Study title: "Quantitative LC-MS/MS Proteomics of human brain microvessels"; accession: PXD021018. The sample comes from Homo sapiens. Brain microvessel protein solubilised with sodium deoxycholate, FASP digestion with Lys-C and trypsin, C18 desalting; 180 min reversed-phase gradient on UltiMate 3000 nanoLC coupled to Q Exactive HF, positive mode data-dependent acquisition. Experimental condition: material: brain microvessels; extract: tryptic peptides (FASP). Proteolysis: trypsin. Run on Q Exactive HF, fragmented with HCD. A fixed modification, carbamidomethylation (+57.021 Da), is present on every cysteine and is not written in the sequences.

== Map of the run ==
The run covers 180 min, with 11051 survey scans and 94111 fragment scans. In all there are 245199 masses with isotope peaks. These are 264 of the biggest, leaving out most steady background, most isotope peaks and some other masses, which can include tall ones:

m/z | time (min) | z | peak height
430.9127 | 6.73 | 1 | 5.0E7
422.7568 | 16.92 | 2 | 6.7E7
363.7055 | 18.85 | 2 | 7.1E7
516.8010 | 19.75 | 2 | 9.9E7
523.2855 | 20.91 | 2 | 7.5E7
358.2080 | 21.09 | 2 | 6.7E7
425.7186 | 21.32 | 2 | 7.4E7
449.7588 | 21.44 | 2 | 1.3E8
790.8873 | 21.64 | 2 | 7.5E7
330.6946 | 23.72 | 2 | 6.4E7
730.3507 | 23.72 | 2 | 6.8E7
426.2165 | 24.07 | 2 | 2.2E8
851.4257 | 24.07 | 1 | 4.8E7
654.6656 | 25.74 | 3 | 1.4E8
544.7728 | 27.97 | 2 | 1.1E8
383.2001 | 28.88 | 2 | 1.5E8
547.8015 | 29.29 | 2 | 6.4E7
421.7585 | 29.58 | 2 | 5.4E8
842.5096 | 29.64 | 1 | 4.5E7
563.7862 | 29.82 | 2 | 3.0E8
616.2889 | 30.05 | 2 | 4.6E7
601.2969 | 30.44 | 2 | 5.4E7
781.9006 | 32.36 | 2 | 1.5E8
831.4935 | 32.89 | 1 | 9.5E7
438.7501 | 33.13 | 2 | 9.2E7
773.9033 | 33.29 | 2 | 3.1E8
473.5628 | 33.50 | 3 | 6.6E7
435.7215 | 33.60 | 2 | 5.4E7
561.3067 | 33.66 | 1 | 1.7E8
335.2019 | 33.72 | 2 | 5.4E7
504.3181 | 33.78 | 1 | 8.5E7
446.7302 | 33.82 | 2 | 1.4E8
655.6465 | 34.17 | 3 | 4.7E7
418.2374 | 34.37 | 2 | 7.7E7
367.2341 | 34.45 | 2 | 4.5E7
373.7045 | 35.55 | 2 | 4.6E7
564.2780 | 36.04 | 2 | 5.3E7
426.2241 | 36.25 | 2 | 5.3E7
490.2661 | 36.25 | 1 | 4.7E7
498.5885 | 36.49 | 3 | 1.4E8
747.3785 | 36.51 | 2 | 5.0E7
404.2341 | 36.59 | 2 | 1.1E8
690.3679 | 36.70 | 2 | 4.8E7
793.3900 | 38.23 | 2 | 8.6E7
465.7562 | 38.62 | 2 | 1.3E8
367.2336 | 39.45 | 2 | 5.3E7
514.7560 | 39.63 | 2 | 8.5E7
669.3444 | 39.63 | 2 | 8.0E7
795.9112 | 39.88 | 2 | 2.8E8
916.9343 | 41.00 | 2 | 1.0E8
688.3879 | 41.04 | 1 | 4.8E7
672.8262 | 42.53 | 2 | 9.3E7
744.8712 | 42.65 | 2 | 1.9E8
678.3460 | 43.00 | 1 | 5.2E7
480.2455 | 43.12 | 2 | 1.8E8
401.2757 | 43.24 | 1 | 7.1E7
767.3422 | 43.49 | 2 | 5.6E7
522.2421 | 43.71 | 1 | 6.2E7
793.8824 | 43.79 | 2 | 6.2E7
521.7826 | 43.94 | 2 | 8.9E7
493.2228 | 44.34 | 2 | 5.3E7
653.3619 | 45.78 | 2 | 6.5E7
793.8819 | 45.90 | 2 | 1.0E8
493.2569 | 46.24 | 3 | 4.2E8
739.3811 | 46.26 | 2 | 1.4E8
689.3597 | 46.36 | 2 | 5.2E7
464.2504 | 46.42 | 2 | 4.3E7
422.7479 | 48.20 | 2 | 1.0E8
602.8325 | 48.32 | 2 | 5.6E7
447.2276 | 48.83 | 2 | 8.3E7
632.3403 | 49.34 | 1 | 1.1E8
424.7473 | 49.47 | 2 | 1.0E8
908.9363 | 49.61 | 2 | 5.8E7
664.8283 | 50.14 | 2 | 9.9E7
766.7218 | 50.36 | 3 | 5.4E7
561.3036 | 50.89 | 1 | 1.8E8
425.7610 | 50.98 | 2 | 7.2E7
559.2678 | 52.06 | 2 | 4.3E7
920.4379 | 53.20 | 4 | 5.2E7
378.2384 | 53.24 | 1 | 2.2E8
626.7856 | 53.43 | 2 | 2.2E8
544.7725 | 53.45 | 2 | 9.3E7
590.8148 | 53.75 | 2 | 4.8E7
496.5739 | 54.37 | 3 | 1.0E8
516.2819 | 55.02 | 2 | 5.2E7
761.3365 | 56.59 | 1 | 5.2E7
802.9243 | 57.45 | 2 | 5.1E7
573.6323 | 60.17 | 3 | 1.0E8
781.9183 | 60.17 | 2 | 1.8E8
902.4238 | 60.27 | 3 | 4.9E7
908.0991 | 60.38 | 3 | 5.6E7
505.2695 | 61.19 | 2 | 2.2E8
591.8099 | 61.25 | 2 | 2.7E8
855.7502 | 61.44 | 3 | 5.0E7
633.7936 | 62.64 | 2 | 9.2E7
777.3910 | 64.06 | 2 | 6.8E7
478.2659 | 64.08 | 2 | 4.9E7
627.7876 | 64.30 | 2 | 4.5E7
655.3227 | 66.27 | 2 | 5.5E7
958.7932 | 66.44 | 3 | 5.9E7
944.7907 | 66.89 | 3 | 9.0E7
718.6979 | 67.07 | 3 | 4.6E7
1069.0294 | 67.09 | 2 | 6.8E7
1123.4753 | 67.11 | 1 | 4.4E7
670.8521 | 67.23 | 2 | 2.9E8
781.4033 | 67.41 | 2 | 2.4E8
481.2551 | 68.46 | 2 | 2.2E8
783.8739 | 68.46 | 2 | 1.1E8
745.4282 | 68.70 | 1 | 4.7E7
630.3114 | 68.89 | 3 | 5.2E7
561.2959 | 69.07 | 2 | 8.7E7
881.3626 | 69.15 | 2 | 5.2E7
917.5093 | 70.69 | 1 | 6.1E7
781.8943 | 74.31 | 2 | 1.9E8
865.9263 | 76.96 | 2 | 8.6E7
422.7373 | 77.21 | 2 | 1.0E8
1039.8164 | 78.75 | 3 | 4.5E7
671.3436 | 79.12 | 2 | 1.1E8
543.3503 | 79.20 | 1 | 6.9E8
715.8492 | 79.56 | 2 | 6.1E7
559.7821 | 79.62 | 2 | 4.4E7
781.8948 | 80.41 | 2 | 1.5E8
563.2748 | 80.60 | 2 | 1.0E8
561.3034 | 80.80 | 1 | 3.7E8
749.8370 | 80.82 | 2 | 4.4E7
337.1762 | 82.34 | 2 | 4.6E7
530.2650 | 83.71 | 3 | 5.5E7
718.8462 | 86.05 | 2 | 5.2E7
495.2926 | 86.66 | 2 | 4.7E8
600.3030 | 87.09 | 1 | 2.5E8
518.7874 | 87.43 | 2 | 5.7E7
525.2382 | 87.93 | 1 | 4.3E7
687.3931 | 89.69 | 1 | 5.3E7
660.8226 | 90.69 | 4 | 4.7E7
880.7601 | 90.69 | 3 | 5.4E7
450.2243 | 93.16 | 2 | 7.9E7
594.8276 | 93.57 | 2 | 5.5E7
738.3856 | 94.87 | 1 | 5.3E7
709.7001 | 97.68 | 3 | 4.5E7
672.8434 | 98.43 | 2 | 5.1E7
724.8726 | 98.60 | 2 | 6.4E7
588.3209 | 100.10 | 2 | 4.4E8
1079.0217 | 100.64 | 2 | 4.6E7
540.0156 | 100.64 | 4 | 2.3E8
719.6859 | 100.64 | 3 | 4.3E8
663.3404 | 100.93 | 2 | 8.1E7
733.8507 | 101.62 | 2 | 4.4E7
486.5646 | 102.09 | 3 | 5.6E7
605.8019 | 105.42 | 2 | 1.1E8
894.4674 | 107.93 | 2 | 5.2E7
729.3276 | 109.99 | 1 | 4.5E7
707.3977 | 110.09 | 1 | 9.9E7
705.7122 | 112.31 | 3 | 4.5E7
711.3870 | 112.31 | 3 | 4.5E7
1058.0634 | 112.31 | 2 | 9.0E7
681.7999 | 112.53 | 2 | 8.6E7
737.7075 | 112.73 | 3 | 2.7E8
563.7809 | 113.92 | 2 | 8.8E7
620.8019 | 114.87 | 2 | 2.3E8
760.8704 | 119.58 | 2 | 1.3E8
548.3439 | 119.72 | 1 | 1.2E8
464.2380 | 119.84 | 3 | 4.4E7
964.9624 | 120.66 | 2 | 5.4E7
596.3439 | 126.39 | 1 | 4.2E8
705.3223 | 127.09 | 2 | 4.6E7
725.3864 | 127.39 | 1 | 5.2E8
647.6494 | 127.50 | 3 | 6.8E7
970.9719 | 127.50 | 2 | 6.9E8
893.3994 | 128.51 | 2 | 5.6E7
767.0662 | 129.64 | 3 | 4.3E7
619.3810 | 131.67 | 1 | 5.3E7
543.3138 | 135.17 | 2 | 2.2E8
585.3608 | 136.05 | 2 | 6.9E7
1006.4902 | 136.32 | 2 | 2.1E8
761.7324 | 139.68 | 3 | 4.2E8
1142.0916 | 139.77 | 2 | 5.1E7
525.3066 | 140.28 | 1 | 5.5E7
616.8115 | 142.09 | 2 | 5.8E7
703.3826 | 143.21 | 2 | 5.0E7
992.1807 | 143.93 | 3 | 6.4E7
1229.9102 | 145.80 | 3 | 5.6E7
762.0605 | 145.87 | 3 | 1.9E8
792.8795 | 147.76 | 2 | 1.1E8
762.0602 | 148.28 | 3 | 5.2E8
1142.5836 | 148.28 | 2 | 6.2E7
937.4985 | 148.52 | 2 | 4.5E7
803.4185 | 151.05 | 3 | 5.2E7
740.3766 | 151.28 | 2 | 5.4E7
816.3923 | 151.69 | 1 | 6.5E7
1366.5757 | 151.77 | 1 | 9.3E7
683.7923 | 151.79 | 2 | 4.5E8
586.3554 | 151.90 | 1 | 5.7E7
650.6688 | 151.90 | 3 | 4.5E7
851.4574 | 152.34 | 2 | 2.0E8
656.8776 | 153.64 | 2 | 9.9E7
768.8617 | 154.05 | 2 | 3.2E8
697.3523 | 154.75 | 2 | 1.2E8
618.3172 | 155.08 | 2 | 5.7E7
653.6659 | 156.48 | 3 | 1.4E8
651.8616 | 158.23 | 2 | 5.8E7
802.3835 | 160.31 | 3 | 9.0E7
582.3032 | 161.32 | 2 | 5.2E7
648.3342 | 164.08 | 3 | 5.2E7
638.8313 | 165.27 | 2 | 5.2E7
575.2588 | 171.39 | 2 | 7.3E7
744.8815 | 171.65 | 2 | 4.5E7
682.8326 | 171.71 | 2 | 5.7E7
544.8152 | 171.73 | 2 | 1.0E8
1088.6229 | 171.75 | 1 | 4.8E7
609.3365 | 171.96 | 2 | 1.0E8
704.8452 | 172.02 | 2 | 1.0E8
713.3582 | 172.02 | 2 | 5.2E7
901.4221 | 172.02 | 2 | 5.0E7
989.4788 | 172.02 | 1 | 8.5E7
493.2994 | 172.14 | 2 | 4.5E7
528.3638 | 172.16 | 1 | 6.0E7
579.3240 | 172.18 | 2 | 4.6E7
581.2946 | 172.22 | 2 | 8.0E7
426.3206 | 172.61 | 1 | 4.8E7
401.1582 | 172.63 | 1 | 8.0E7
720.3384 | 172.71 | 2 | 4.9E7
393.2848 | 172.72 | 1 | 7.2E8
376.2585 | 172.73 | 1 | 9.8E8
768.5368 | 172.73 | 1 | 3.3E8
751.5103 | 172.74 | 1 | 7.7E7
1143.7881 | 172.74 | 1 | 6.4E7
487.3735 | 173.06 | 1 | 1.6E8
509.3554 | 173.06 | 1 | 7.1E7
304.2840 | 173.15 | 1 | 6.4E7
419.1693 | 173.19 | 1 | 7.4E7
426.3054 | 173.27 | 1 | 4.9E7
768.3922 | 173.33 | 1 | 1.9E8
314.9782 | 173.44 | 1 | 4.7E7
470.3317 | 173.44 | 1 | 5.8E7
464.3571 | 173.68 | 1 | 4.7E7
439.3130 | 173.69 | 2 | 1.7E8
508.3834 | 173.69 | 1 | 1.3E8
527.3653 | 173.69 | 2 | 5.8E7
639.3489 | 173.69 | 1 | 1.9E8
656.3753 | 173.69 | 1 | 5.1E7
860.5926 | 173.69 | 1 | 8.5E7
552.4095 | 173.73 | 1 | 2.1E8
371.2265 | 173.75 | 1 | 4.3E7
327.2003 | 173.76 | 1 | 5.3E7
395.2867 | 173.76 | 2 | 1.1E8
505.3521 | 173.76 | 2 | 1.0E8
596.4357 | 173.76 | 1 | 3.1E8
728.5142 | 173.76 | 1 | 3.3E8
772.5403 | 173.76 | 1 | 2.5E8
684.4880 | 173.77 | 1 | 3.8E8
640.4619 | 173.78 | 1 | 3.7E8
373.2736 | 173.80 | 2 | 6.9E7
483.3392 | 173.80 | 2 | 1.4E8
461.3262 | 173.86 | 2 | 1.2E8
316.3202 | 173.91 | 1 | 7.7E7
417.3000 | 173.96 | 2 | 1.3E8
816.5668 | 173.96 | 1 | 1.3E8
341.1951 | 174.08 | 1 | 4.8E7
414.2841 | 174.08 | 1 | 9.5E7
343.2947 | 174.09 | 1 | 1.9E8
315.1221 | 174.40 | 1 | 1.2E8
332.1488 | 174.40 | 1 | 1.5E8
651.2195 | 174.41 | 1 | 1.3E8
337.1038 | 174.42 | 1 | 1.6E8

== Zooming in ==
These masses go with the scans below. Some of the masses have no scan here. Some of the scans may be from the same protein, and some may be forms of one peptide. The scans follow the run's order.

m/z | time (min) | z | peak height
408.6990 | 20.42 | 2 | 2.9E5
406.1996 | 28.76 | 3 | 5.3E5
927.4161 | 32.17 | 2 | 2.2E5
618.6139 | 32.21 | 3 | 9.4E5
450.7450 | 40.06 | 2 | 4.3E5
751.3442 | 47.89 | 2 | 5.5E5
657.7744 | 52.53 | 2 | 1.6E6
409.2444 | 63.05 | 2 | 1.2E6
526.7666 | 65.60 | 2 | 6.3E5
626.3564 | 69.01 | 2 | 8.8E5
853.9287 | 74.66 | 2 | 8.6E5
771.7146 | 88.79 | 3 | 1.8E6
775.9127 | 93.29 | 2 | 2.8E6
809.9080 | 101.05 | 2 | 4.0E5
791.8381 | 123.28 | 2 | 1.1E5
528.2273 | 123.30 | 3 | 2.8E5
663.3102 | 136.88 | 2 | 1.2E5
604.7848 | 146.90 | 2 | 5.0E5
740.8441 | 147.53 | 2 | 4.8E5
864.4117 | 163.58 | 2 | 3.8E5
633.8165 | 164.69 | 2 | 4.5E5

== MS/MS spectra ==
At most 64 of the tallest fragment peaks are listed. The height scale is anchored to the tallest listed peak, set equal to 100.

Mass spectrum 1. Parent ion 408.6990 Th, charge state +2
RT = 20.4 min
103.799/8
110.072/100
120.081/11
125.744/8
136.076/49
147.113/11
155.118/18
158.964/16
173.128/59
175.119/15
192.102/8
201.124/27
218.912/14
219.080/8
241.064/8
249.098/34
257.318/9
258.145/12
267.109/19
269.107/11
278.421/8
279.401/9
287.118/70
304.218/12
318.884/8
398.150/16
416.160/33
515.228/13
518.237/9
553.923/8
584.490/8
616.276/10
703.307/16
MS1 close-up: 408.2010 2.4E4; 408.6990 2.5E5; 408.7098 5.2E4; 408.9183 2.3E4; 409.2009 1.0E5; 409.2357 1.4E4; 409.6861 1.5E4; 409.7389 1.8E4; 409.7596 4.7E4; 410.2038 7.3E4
Peptide call: LSTVEHM [99%]
Source protein: Glycerophosphocholine cholinephosphodiesterase ENPP6 (ENPP6, Q6UWR7)
Annotation: 287.118 = y2+, 416.160 = y3+, 515.228 = y4+, 616.276 = y5+, 703.307 = y6+, 201.124 = b2+, 269.107 = y2-H2O+, 398.150 = y3-H2O+, 173.128 = a2+, 249.098 = internal-EH-H2O, 267.109 = internal-EH, 110.072 = immonium H

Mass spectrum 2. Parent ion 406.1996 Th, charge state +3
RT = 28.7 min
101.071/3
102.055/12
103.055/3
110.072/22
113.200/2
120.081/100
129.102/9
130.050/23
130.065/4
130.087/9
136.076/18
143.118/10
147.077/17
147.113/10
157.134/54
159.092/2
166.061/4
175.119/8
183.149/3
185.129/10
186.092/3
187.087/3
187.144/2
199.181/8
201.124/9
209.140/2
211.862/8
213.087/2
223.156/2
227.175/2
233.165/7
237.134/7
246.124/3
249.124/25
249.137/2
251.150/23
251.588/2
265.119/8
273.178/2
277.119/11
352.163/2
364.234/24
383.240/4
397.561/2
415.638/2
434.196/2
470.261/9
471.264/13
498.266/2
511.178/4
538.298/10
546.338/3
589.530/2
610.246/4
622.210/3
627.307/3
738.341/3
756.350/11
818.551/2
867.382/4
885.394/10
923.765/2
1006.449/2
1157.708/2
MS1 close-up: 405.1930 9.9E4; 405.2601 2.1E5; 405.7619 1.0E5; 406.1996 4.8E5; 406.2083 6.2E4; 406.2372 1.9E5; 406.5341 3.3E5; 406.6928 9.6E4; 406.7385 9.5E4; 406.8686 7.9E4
Peptide call: ALFEEEDHVK [99%]
Source protein: Coiled-coil domain-containing protein 3 (CCDC3, Q9BQI4)
Annotation: 147.113 = y1+, 383.240 = y3+, 498.266 = y4+, 627.307 = y5+, 756.350 = y6+, 885.394 = y7+, 185.129 = b2+, 129.102 = y1-H2O+, 130.087 = y1-NH3+, 738.341 = y6-H2O+, 867.382 = y7-H2O+, 434.196 = y7-H2O++, 157.134 = a2+, 209.140 = internal-HV-CO, 237.134 = internal-HV, 249.124 = internal-FE-CO, 277.119 = internal-FE, 352.163 = internal-DHV, 511.178 = internal-EEDH, 102.055 = immonium E, 110.072 = immonium H, 120.081 = immonium F

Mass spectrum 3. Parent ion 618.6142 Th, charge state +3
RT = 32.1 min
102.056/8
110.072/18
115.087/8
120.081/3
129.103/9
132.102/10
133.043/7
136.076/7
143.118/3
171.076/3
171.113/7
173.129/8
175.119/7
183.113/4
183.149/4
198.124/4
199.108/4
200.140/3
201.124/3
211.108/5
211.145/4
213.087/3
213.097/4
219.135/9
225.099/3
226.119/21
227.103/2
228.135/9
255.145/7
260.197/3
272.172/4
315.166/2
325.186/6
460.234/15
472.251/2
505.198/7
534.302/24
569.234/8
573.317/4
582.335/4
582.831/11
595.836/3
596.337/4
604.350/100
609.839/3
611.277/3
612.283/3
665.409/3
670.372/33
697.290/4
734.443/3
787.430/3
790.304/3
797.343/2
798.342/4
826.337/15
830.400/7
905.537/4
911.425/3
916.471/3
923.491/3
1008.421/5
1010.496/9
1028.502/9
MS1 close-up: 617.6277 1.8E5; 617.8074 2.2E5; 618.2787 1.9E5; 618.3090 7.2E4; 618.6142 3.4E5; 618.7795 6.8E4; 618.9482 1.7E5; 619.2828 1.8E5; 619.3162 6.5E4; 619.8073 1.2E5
Peptide call: HSQTDQEPTCPLGMPR [99%]
Source protein: Collagen alpha-4(IV) chain (COL4A4, P53420)
Annotation: 175.119 = y1+, 272.172 = y2+, 460.234 = y4+, 573.317 = y5+, 670.372 = y6+, 830.400 = y7+, 1028.502 = y9+, 225.099 = b2+, 569.234 = b5+, 697.290 = b6+, 826.337 = b7+, 255.145 = y2-NH3+, 1010.496 = y9-H2O+, 798.342 = a7+, 102.056 = immonium E, 110.072 = immonium H, 133.043 = immonium C(cam)

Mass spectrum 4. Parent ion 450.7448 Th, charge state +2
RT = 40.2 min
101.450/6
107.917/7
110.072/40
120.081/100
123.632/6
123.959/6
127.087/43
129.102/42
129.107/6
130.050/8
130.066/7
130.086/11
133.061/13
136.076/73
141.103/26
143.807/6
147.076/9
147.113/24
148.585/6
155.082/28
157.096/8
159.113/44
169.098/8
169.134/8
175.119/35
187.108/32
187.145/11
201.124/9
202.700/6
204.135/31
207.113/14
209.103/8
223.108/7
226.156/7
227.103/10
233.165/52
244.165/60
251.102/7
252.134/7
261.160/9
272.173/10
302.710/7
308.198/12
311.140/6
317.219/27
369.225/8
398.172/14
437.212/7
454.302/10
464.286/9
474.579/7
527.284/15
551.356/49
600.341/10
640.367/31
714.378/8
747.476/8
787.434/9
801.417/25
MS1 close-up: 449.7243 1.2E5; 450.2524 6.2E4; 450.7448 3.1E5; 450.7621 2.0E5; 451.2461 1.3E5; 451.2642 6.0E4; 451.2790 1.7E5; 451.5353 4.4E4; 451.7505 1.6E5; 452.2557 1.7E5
Peptide call: VSSYFLGK [99%]
Source protein: Broad substrate specificity ATP-binding cassette transporter ABCG2 (ABCG2, Q9UNQ0)
Annotation: 147.113 = y1+, 204.135 = y2+, 317.219 = y3+, 464.286 = y4+, 714.378 = y6+, 801.417 = y7+, 187.108 = b2+, 129.102 = y1-H2O+, 130.086 = y1-NH3+, 169.098 = b2-H2O+, 159.113 = a2+, 398.172 = internal-SYF, 120.081 = immonium F, 136.076 = immonium Y

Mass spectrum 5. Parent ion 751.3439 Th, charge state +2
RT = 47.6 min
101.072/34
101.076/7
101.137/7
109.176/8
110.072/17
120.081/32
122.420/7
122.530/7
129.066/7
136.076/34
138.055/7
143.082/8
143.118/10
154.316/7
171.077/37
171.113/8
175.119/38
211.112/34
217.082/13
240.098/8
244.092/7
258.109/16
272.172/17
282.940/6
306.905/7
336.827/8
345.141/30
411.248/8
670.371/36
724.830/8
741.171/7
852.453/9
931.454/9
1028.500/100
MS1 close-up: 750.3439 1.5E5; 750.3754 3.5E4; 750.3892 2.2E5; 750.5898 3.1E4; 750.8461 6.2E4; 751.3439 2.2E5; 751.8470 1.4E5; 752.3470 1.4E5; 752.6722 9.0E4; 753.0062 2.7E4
Against scan 3, the neutral mass is about 352.15 Da lighter. The peaks in common include that scan's y1+, y2+, y6+ and y9+. Moved by the same mass: scan 3's b5+ to 217.082 (b2+ here), b6+ to 345.141 (b3+ here).
Peptide call: TDQEPTCPLGMPR [99%]
Source protein: Collagen alpha-4(IV) chain (COL4A4, P53420)
Annotation: 175.119 = y1+, 272.172 = y2+, 670.371 = y6+, 931.454 = y8+, 1028.500 = y9+, 217.082 = b2+, 345.141 = b3+, 143.118 = internal-LG-CO, 171.113 = internal-LG, 240.098 = internal-QE-H2O, 244.092 = internal-DQ, 258.109 = internal-QE, 101.072 = immonium Q

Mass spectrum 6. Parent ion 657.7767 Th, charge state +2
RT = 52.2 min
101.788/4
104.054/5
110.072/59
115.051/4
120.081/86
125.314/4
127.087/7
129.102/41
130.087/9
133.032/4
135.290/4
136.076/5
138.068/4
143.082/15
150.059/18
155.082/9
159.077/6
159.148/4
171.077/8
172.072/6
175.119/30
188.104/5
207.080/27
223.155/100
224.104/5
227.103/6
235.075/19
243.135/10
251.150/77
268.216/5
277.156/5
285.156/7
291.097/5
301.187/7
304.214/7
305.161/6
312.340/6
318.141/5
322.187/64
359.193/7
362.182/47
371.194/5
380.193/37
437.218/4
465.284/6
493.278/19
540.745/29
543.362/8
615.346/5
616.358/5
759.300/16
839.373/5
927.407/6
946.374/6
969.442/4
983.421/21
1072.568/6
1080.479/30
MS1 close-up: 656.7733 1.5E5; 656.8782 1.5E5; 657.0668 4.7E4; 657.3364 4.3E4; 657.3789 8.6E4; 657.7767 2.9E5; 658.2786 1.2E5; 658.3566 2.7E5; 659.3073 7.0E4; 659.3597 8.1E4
Peptide call: M[Oxidation]SPGSCLEDFR [99%]
Source protein: Collagen alpha-4(IV) chain (COL4A4, P53420)
Annotation: 175.119 = y1+, 322.187 = y2+, 437.218 = y3+, 839.373 = y6+, 983.421 = y8+, 1080.479 = y9+, 540.745 = y9++, 235.075 = b2+, 305.161 = y2-NH3+, 171.077 = b2-CH4SO+, 207.080 = a2+, 104.054 = immonium M, 120.081 = immonium F

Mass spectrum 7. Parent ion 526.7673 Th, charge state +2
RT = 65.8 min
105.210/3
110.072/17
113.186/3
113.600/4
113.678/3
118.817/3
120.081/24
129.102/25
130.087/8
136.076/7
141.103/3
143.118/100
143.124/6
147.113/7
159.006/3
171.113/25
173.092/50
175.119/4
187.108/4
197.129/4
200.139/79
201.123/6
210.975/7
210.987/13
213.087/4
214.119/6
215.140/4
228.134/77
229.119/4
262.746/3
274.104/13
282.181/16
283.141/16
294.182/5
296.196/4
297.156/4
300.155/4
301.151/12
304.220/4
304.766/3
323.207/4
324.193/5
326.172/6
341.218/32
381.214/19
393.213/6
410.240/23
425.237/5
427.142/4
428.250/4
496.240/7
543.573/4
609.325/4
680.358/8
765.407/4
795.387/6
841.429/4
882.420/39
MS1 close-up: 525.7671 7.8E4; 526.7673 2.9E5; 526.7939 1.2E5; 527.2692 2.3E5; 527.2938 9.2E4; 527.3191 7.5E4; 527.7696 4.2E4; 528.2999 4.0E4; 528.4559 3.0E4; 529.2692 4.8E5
Peptide call: AVSDALDSFK [99%]
Source protein: Glycerophosphocholine cholinephosphodiesterase ENPP6 (ENPP6, Q6UWR7)
Annotation: 147.113 = y1+, 294.182 = y2+, 381.214 = y3+, 496.240 = y4+, 609.325 = y5+, 680.358 = y6+, 795.387 = y7+, 882.420 = y8+, 171.113 = b2+, 129.102 = y1-H2O+, 130.087 = y1-NH3+, 143.118 = a2+, 274.104 = internal-SDA, 300.155 = internal-DAL, 120.081 = immonium F

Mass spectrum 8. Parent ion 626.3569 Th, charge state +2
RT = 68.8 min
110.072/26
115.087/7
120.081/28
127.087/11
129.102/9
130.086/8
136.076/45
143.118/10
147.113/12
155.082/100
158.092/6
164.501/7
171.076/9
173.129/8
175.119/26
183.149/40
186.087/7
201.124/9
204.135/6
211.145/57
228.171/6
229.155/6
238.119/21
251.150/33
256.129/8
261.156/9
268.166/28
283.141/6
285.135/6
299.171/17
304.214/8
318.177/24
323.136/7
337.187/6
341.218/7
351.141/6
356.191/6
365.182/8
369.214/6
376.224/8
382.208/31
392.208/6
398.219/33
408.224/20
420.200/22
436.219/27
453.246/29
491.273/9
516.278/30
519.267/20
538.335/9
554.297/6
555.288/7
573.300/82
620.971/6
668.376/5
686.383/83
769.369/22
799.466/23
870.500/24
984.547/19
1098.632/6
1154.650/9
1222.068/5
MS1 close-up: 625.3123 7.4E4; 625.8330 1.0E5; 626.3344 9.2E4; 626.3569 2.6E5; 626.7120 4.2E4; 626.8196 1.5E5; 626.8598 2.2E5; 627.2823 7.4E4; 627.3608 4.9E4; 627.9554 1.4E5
Peptide call: PGLNAILGPTGGGK [99%]
Source protein: Broad substrate specificity ATP-binding cassette transporter ABCG2 (ABCG2, Q9UNQ0)
Annotation: 147.113 = y1+, 204.135 = y2+, 261.156 = y3+, 318.177 = y4+, 516.278 = y6+, 573.300 = y7+, 686.383 = y8+, 799.466 = y9+, 870.500 = y10+, 984.547 = y11+, 1154.650 = y13+, 155.082 = b2+, 268.166 = b3+, 382.208 = b4+, 453.246 = b5+, 129.102 = y1-H2O+, 130.086 = y1-NH3+, 555.288 = y7-H2O+, 668.376 = y8-H2O+, 365.182 = b4-NH3+, 436.219 = b5-NH3+, 127.087 = a2+, 158.092 = internal-NA-CO, 186.087 = internal-NA, 238.119 = internal-GPT-H2O, 256.129 = internal-GPT, 299.171 = internal-LNA, 356.191 = internal-GLNA, 369.214 = internal-LGPT

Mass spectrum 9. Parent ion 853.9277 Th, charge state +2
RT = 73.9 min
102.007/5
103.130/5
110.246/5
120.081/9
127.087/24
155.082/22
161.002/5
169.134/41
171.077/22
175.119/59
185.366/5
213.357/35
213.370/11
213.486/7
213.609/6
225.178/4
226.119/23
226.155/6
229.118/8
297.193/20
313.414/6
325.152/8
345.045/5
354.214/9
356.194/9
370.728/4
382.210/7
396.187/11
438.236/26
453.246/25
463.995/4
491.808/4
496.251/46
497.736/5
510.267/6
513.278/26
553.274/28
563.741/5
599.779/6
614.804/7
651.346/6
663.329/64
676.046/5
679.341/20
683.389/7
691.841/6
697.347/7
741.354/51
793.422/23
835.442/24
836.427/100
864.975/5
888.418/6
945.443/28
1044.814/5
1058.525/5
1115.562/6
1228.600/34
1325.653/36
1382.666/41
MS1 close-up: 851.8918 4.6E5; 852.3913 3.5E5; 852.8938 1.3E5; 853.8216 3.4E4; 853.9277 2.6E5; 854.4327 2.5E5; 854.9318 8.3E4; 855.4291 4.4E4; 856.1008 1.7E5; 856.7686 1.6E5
Peptide call: AGPVGPP[Oxidation]GLGFP[Oxidation]GPP[Oxidation]GER [65%]
Source protein: Collagen alpha-4(IV) chain (COL4A4, P53420), if the peptide is right
Annotation: 175.119 = y1+, 741.354 = y7+, 888.418 = y8+, 945.443 = y9+, 1058.525 = y10+, 1115.562 = y11+, 1228.600 = y12+, 614.804 = y12++, 1325.653 = y13+, 663.329 = y13++, 1382.666 = y14+, 691.841 = y14++, 226.119 = b3+, 382.210 = b5+, 553.274 = y5-H2O+, 354.214 = a5+, 325.152 = internal-GPP[Oxidation]G, 438.236 = internal-PP[Oxidation]GLG, 120.081 = immonium F

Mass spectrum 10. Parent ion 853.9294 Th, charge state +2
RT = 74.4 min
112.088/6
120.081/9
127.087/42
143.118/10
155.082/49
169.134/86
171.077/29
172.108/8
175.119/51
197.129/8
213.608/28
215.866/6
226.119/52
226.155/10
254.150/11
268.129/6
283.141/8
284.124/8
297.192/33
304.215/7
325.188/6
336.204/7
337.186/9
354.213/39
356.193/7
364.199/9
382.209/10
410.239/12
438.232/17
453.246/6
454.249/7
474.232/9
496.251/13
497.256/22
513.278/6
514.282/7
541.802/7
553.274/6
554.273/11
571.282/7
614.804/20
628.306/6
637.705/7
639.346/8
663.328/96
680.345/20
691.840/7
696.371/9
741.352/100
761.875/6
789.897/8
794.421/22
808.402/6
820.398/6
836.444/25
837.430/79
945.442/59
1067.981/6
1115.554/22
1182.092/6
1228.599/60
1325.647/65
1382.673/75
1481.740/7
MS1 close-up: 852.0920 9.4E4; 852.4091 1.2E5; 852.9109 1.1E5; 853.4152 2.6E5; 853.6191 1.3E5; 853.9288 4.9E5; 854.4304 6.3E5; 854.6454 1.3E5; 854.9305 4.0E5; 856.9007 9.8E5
Peptide call: AGPVGPP[Oxidation]GLGFP[Oxidation]GPP[Oxidation]GER [75%]
Source protein: Collagen alpha-4(IV) chain (COL4A4, P53420), if the peptide is right
Annotation: 175.119 = y1+, 474.232 = y4+, 571.282 = y5+, 628.306 = y6+, 741.352 = y7+, 945.442 = y9+, 1115.554 = y11+, 1228.599 = y12+, 614.804 = y12++, 1325.647 = y13+, 663.328 = y13++, 1382.673 = y14+, 691.840 = y14++, 1481.740 = y15+, 789.897 = y16++, 226.119 = b3+, 325.188 = b4+, 382.209 = b5+, 553.274 = y5-H2O+, 364.199 = b5-H2O+, 297.192 = a4+, 354.213 = a5+, 127.087 = internal-GP-CO, 155.082 = internal-GP, 169.134 = internal-PV-CO, 171.077 = internal-P[Oxidation]G, 197.129 = internal-PV, 254.150 = internal-GPV, 268.129 = internal-GPP[Oxidation], 112.088 = immonium R-NH3, 120.081 = immonium F

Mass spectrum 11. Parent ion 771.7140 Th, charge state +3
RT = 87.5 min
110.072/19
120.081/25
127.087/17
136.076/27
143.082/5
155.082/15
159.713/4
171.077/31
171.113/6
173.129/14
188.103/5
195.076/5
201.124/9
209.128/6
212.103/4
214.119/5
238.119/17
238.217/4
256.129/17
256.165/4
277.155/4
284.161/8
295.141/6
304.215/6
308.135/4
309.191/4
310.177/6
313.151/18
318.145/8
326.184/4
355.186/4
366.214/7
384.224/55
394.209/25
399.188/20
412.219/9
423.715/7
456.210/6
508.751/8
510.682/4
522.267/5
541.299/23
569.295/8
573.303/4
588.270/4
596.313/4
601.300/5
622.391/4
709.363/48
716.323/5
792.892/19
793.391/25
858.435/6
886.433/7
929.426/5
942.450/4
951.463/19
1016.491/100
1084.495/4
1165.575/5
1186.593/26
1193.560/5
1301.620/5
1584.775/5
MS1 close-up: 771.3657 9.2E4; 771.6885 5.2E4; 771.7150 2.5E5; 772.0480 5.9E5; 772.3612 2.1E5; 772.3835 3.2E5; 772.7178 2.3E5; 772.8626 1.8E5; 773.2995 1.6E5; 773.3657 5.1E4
Peptide call: GPTGVP[Oxidation]GFP[Oxidation]GLDGIP[Oxidation]GHP[Oxidation]GPP[Oxidation]GPR [35%]
Source protein: Collagen alpha-4(IV) chain (COL4A4, P53420), if the peptide is right
Annotation: 596.313 = y6+, 709.363 = y7+, 355.186 = y7++, 423.715 = y8++, 1016.491 = y10+, 508.751 = y10++, 1186.593 = y12+, 1301.620 = y13+, 1584.775 = y16+, 792.892 = y16++, 951.463 = y19++, 155.082 = b2+, 256.129 = b3+, 313.151 = b4+, 412.219 = b5+, 522.267 = y5-NH3+, 942.450 = y19-H2O++, 238.119 = b3-H2O+, 295.141 = b4-H2O+, 394.209 = b5-H2O+, 127.087 = a2+, 384.224 = a5+, 143.082 = internal-P[Oxidation]G-CO, 171.077 = internal-P[Oxidation]G, 171.113 = internal-GL, 284.161 = internal-P[Oxidation]GL, 308.135 = internal-P[Oxidation]GH, 318.145 = internal-P[Oxidation]GF, 399.188 = internal-P[Oxidation]GLD, 456.210 = internal-P[Oxidation]GLDG, 569.295 = internal-P[Oxidation]GLDGI, 601.300 = internal-P[Oxidation]GFP[Oxidation]GL, 110.072 = immonium H, 120.081 = immonium F, 793.391 = y16++ 13C

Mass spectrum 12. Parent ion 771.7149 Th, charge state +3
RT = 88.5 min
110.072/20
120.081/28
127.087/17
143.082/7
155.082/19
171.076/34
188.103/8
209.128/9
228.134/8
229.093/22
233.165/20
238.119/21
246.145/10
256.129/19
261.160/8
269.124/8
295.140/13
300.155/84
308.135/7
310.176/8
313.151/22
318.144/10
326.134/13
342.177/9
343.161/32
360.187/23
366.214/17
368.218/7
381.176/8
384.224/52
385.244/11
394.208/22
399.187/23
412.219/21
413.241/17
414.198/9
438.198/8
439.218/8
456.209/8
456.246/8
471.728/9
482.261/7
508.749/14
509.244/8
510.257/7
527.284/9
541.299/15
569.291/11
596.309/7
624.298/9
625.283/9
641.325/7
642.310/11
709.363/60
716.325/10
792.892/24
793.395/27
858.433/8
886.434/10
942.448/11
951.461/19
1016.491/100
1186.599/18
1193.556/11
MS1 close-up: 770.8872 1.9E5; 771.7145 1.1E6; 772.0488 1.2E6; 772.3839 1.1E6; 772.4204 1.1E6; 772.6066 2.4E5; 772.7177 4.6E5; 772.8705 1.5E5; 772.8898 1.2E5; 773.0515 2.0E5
Peptide call: GPTGVP[Oxidation]GFP[Oxidation]GLDGIP[Oxidation]GHP[Oxidation]GPP[Oxidation]GPR [35%]
Source protein: Collagen alpha-4(IV) chain (COL4A4, P53420), if the peptide is right
Annotation: 596.309 = y6+, 709.363 = y7+, 1016.491 = y10+, 508.749 = y10++, 1186.599 = y12+, 792.892 = y16++, 951.461 = y19++, 155.082 = b2+, 256.129 = b3+, 313.151 = b4+, 412.219 = b5+, 642.310 = y13-H2O++, 942.448 = y19-H2O++, 238.119 = b3-H2O+, 295.140 = b4-H2O+, 394.208 = b5-H2O+, 127.087 = a2+, 228.134 = a3+, 384.224 = a5+, 143.082 = internal-P[Oxidation]G-CO, 171.076 = internal-P[Oxidation]G, 308.135 = internal-P[Oxidation]GH, 318.144 = internal-P[Oxidation]GF, 343.161 = internal-GLDG, 381.176 = internal-P[Oxidation]GPP[Oxidation], 399.187 = internal-P[Oxidation]GLD, 438.198 = internal-P[Oxidation]GPP[Oxidation]G, 456.209 = internal-P[Oxidation]GLDG, 569.291 = internal-P[Oxidation]GLDGI, 110.072 = immonium H, 120.081 = immonium F, 793.395 = y16++ 13C

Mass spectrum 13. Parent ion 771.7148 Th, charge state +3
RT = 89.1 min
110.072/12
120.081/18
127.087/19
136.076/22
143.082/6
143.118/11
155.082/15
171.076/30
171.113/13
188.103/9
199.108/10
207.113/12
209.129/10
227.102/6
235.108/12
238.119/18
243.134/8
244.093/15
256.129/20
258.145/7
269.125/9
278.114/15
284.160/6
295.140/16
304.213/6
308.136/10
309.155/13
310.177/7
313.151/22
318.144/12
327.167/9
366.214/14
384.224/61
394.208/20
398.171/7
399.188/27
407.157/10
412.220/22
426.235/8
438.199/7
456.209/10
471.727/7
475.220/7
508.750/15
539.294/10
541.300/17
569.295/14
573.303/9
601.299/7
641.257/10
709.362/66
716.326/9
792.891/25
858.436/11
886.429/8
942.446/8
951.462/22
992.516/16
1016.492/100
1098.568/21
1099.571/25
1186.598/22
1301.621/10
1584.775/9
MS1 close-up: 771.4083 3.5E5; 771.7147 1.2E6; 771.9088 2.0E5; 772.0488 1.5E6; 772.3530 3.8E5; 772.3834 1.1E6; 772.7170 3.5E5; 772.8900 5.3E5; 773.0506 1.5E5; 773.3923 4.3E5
Peptide call: GPTGVP[Oxidation]GFP[Oxidation]GLDGIP[Oxidation]GHP[Oxidation]GPP[Oxidation]GPR [35%]
Source protein: Collagen alpha-4(IV) chain (COL4A4, P53420), if the peptide is right
Annotation: 539.294 = y5+, 709.362 = y7+, 1016.492 = y10+, 508.750 = y10++, 1186.598 = y12+, 1301.621 = y13+, 1584.775 = y16+, 792.891 = y16++, 951.462 = y19++, 155.082 = b2+, 256.129 = b3+, 313.151 = b4+, 412.220 = b5+, 238.119 = b3-H2O+, 295.140 = b4-H2O+, 394.208 = b5-H2O+, 127.087 = a2+, 384.224 = a5+, 143.082 = internal-P[Oxidation]G-CO, 143.118 = internal-GL-CO, 171.076 = internal-P[Oxidation]G, 171.113 = internal-GL, 199.108 = internal-PT, 258.145 = internal-TGV, 284.160 = internal-P[Oxidation]GL, 308.136 = internal-P[Oxidation]GH, 318.144 = internal-P[Oxidation]GF, 327.167 = internal-GVP[Oxidation]G, 399.188 = internal-P[Oxidation]GLD, 438.199 = internal-P[Oxidation]GPP[Oxidation]G, 456.209 = internal-P[Oxidation]GLDG, 569.295 = internal-P[Oxidation]GLDGI, 601.299 = internal-P[Oxidation]GFP[Oxidation]GL, 110.072 = immonium H, 120.081 = immonium F

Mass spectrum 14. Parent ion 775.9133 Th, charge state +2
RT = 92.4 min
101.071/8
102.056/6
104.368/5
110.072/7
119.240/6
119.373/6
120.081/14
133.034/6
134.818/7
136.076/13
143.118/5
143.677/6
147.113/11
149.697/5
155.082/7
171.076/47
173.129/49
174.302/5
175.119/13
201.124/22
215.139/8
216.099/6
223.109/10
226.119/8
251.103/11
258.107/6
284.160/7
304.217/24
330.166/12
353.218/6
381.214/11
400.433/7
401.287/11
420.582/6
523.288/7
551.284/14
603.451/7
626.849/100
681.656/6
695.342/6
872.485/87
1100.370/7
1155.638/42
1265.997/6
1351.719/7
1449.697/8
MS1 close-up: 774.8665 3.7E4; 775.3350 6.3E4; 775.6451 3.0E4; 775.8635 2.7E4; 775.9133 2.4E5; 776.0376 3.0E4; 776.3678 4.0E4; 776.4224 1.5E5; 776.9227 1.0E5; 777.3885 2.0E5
Peptide call: GAP[Oxidation]GPP[Oxidation]GLP[Oxidation]GSVDLLR [40%]
Source protein: Collagen alpha-4(IV) chain (COL4A4, P53420), if the peptide is right
Annotation: 175.119 = y1+, 401.287 = y3+, 872.485 = y8+, 1155.638 = y11+, 626.849 = y12++, 101.071 = a2+, 258.107 = internal-P[Oxidation]GS, 284.160 = internal-P[Oxidation]GL, 381.214 = internal-PP[Oxidation]GL, 551.284 = internal-P[Oxidation]GPP[Oxidation]GL

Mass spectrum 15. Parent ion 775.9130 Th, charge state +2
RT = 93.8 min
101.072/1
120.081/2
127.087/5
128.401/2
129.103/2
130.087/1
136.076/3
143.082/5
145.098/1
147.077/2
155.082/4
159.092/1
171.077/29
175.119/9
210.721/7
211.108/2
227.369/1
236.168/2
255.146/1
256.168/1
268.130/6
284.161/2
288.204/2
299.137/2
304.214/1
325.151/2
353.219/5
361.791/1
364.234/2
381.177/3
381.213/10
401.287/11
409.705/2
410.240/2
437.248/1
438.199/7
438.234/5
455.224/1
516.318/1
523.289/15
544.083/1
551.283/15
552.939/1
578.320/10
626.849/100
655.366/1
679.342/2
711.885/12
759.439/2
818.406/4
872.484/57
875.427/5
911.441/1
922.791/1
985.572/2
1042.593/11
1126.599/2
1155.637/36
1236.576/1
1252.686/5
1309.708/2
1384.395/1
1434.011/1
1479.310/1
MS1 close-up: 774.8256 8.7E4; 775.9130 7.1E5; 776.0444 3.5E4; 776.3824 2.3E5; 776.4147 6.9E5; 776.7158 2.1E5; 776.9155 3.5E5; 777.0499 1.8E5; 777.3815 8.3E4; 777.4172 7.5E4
Peptide call: GAP[Oxidation]GPP[Oxidation]GLP[Oxidation]GSVDLLR [90%]
Source protein: Collagen alpha-4(IV) chain (COL4A4, P53420)
Annotation: 175.119 = y1+, 288.204 = y2+, 401.287 = y3+, 516.318 = y4+, 759.439 = y7+, 872.484 = y8+, 985.572 = y9+, 1042.593 = y10+, 1155.637 = y11+, 578.320 = y11++, 1252.686 = y12+, 626.849 = y12++, 1309.708 = y13+, 655.366 = y13++, 711.885 = y14++, 299.137 = b4+, 679.342 = b8+, 101.072 = a2+, 127.087 = internal-GP-CO, 143.082 = internal-P[Oxidation]G-CO, 155.082 = internal-GP, 171.077 = internal-P[Oxidation]G, 211.108 = internal-PP[Oxidation], 268.130 = internal-P[Oxidation]GP, 284.161 = internal-P[Oxidation]GL, 325.151 = internal-GPP[Oxidation]G, 381.177 = internal-P[Oxidation]GPP[Oxidation], 381.213 = internal-PP[Oxidation]GL, 438.199 = internal-P[Oxidation]GPP[Oxidation]G, 551.283 = internal-P[Oxidation]GPP[Oxidation]GL

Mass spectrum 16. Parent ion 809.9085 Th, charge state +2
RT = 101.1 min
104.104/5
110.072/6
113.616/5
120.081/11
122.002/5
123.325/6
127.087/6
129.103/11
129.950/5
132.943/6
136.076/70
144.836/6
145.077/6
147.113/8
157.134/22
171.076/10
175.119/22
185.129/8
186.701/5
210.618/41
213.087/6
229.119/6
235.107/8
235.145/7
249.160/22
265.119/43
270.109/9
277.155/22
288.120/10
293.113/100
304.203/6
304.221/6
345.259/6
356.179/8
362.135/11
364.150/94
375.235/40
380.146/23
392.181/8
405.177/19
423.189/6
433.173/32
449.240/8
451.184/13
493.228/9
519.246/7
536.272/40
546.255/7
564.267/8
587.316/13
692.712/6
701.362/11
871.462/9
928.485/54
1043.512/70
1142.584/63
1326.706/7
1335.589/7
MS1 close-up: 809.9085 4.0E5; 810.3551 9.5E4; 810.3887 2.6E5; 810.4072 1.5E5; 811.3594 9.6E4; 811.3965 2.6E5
Peptide call: YEAIVDGGINPDSLR [99%]
Source protein: Fatty acid synthase (FASN, P49327)
Annotation: 175.119 = y1+, 375.235 = y3+, 587.316 = y5+, 701.362 = y6+, 871.462 = y8+, 928.485 = y9+, 1043.512 = y10+, 1142.584 = y11+, 1326.706 = y13+, 293.113 = b2+, 364.150 = b3+, 265.119 = a2+, 157.134 = internal-AI-CO, 185.129 = internal-AI, 213.087 = internal-PD, 136.076 = immonium Y

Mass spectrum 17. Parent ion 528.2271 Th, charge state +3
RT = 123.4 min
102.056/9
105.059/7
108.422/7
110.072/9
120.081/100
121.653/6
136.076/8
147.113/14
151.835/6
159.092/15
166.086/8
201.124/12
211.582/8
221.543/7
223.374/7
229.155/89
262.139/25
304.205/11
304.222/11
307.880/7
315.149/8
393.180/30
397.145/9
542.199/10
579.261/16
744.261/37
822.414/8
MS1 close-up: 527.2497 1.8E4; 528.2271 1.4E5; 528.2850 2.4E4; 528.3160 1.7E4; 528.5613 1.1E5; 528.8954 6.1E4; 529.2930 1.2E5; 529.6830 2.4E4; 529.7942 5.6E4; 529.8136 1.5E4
Peptide call: SDHGMTDIFWMDK [99%]
Source protein: Glycerophosphocholine cholinephosphodiesterase ENPP6 (ENPP6, Q6UWR7)
Annotation: 147.113 = y1+, 262.139 = y2+, 393.180 = y3+, 579.261 = y4+, 397.145 = b4+, 744.261 = b7+, 110.072 = immonium H, 120.081 = immonium F, 159.092 = immonium W

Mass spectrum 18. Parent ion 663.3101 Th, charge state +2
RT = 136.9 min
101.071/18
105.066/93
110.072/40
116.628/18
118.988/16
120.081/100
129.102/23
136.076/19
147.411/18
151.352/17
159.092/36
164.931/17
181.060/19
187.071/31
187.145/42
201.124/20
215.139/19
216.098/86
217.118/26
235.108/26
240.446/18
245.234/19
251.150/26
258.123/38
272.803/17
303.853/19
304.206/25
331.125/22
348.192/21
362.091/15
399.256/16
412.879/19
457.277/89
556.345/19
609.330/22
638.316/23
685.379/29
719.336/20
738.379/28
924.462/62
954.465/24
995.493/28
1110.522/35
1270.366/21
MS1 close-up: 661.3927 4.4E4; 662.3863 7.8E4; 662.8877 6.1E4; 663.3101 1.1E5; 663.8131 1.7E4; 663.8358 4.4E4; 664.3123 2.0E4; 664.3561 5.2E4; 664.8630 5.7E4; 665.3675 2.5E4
Peptide call: SQDAWESLFSR [99%]
Source protein: Fatty acid synthase (FASN, P49327)
Annotation: 609.330 = y5+, 738.379 = y6+, 924.462 = y7+, 995.493 = y8+, 1110.522 = y9+, 216.098 = b2+, 331.125 = b3+, 348.192 = internal-SLF, 101.071 = immonium Q, 120.081 = immonium F, 159.092 = immonium W

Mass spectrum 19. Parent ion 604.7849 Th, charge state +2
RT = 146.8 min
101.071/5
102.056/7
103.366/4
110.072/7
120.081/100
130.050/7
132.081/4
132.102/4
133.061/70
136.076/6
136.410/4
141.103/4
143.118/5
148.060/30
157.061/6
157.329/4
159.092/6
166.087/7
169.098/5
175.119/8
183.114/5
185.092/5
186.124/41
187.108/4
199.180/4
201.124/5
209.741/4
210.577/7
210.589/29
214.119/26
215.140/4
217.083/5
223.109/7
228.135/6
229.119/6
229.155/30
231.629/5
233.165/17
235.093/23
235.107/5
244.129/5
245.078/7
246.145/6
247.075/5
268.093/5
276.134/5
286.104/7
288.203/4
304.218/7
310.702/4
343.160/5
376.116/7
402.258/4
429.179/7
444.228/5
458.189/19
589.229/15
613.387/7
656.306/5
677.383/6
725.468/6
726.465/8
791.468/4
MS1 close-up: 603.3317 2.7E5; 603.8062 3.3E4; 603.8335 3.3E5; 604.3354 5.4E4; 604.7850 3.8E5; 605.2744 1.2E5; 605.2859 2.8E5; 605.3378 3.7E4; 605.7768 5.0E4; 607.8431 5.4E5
Peptide call: NVEDMVQFIN [99%]
Source protein: Protein disulfide-isomerase TMX3 (TMX3, Q96JJ7)
Annotation: 133.061 = y1+, 246.145 = y2+, 214.119 = b2+, 343.160 = b3+, 458.189 = b4+, 589.229 = b5+, 228.135 = y2-H2O+, 229.119 = y2-NH3+, 186.124 = a2+, 217.083 = internal-ED-CO, 245.078 = internal-ED, 247.075 = internal-DM, 276.134 = internal-QF, 376.116 = internal-EDM, 101.071 = immonium Q, 102.056 = immonium E, 120.081 = immonium F

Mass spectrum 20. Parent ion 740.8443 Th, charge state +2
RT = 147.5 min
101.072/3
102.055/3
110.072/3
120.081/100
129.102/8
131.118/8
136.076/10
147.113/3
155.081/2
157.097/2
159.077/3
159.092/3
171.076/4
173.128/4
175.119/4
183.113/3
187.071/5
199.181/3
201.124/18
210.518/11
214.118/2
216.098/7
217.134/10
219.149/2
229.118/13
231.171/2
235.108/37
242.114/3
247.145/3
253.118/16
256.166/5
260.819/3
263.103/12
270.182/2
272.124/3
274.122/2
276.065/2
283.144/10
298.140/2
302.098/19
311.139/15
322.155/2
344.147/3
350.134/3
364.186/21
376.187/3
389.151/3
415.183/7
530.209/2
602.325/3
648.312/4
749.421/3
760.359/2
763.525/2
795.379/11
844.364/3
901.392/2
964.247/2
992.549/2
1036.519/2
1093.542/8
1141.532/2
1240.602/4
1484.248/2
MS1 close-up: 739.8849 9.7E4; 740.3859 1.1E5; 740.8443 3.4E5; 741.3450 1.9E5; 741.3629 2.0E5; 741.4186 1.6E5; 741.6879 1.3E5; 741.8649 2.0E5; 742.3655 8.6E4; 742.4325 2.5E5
Peptide call: GEDLDSQVGVIDFS [99%]
Source protein: RUN and FYVE domain-containing protein 1 (RUFY1, Q96T51) (or a close relative)
Annotation: 253.118 = y2+, 187.071 = b2+, 302.098 = b3+, 415.183 = b4+, 530.209 = b5+, 844.364 = b8+, 901.392 = b9+, 235.108 = y2-H2O+, 350.134 = y3-H2O+, 159.077 = a2+, 129.102 = internal-VG-CO, 157.097 = internal-VG, 201.124 = internal-DL-CO, 216.098 = internal-SQ, 229.118 = internal-DL, 256.166 = internal-VGV, 263.103 = internal-DF, 270.182 = internal-GVI, 344.147 = internal-DLD, 376.187 = internal-IDF, 101.072 = immonium Q, 102.055 = immonium E, 120.081 = immonium F

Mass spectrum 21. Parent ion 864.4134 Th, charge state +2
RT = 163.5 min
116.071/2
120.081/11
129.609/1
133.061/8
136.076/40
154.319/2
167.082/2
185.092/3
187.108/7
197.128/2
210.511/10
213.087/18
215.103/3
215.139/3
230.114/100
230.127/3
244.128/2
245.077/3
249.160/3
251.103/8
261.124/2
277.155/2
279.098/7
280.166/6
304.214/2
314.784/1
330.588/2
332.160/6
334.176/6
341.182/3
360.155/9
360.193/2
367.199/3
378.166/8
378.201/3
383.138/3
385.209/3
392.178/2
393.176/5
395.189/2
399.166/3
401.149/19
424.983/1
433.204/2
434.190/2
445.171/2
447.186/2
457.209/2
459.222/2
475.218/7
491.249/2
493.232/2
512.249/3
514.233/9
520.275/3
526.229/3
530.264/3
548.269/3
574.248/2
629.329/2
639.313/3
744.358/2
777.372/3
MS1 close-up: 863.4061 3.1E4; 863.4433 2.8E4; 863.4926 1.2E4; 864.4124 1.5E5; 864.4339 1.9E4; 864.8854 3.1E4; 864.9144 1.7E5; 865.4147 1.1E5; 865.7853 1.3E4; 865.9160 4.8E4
Peptide call: VDYLTPDFPSLSYPN [99%]
Source protein: Glycerophosphocholine cholinephosphodiesterase ENPP6 (ENPP6, Q6UWR7)
Annotation: 133.061 = y1+, 230.114 = y2+, 393.176 = y3+, 777.372 = y7+, 215.103 = b2+, 378.166 = b3+, 491.249 = b4+, 213.087 = y2-NH3+, 360.155 = b3-H2O+, 187.108 = a2+, 167.082 = internal-PS-H2O, 185.092 = internal-PS, 197.128 = internal-LT-H2O, 215.139 = internal-LT, 249.160 = internal-YL-CO, 251.103 = internal-SY, 261.124 = internal-YP, 277.155 = internal-YL, 279.098 = internal-DY, 332.160 = internal-FPS, 360.193 = internal-YLT-H2O, 378.201 = internal-YLT, 385.209 = internal-PSLS, 447.186 = internal-DFPS, 457.209 = internal-PDFP, 493.232 = internal-DYLT, 548.269 = internal-PSLSY, 120.081 = immonium F, 136.076 = immonium Y

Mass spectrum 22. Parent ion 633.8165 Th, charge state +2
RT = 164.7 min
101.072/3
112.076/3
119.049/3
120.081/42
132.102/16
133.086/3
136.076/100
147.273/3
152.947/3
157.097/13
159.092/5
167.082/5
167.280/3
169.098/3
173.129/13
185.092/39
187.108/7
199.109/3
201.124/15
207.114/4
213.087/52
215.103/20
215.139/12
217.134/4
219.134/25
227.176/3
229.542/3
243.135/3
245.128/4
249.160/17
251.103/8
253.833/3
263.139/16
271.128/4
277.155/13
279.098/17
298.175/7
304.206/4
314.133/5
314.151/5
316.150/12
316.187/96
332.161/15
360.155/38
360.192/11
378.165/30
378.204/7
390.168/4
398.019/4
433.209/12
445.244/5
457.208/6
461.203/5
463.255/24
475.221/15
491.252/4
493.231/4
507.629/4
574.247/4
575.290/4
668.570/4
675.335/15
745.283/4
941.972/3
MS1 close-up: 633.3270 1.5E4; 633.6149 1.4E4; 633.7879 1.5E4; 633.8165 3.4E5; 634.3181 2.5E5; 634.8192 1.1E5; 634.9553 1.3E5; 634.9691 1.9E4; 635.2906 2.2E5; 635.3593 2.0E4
Compared with scan 21, the neutral mass is about 461.19 Da lighter. The peaks in common include scan 21's b2+, b3+ and b4+. Shifted by that mass: scan 21's y7+ to 316.187 (y3+ here).
Peptide call: VDYLTPDFPSL [99%]
Source protein: Glycerophosphocholine cholinephosphodiesterase ENPP6 (ENPP6, Q6UWR7)
Annotation: 132.102 = y1+, 219.134 = y2+, 316.187 = y3+, 463.255 = y4+, 675.335 = y6+, 215.103 = b2+, 378.165 = b3+, 491.252 = b4+, 201.124 = y2-H2O+, 298.175 = y3-H2O+, 445.244 = y4-H2O+, 360.155 = b3-H2O+, 187.108 = a2+, 157.097 = internal-PS-CO, 167.082 = internal-PS-H2O, 185.092 = internal-PS, 199.109 = internal-TP, 213.087 = internal-PD, 215.139 = internal-LT, 217.134 = internal-FP-CO, 245.128 = internal-FP, 249.160 = internal-YL-CO, 251.103 = internal-DY-CO, 277.155 = internal-YL, 279.098 = internal-DY, 314.133 = internal-TPD, 314.151 = internal-FPS-H2O, 332.161 = internal-FPS, 360.192 = internal-YLT-H2O, 378.204 = internal-YLT, 457.208 = internal-PDFP, 461.203 = internal-TPDF, 493.231 = internal-DYLT, 120.081 = immonium F, 136.076 = immonium Y

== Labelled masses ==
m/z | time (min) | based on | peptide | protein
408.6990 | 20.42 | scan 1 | LSTVEHM | ENPP6
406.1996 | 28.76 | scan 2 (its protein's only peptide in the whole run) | ALFEEEDHVK | CCDC3 (rests on one peptide)
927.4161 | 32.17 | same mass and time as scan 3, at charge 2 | HSQTDQEPTCPLGMPR | COL4A4
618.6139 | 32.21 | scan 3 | HSQTDQEPTCPLGMPR | COL4A4
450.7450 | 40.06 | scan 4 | VSSYFLGK | ABCG2
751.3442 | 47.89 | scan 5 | TDQEPTCPLGMPR | COL4A4
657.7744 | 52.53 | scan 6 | M[Oxidation]SPGSCLEDFR | COL4A4
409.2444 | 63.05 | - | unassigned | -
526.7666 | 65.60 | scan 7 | AVSDALDSFK | ENPP6
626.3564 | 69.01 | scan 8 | PGLNAILGPTGGGK | ABCG2
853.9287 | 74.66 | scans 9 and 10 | AGPVGPP[Oxidation]GLGFP[Oxidation]GPP[Oxidation]GER (uncertain) | COL4A4, if the peptide is right
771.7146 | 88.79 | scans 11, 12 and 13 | GPTGVP[Oxidation]GFP[Oxidation]GLDGIP[Oxidation]GHP[Oxidation]GPP[Oxidation]GPR (only a guess) | COL4A4, if the peptide is right
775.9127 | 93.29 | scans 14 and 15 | GAP[Oxidation]GPP[Oxidation]GLP[Oxidation]GSVDLLR | COL4A4
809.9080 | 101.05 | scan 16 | YEAIVDGGINPDSLR | FASN
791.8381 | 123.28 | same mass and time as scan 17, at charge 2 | SDHGMTDIFWMDK | ENPP6
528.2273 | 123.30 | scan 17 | SDHGMTDIFWMDK | ENPP6
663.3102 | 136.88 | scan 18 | SQDAWESLFSR | FASN
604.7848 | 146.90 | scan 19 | NVEDMVQFIN | TMX3
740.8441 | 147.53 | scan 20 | GEDLDSQVGVIDFS | RUFY1 (or a close relative)
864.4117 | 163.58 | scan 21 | VDYLTPDFPSLSYPN | ENPP6
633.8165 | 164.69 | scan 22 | VDYLTPDFPSL | ENPP6

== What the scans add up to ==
- Scans 1, 7, 17, 21 and 22: 5 peptides of Glycerophosphocholine cholinephosphodiesterase ENPP6 (ENPP6, Q6UWR7). These scans cover residues 60-74, 169-178, 239-251 and 290-296 of its 440 residues.
- Scans 3, 5, 6 and 15: 4 peptides of Collagen alpha-4(IV) chain (COL4A4, P53420). These scans cover residues 1273-1288, 1471-1486 and 1617-1627 of its 1690 residues. Scans 9, 10, 11, 12, 13 and 14 may belong here too.
- Scans 4 and 8: 2 peptides of Broad substrate specificity ATP-binding cassette transporter ABCG2 (ABCG2, Q9UNQ0). These scans cover residues 73-86 and 466-473 of its 655 residues.
- Scans 16 and 18: 2 peptides of Fatty acid synthase (FASN, P49327). These scans cover residues 87-101 and 1373-1383 of its 2511 residues.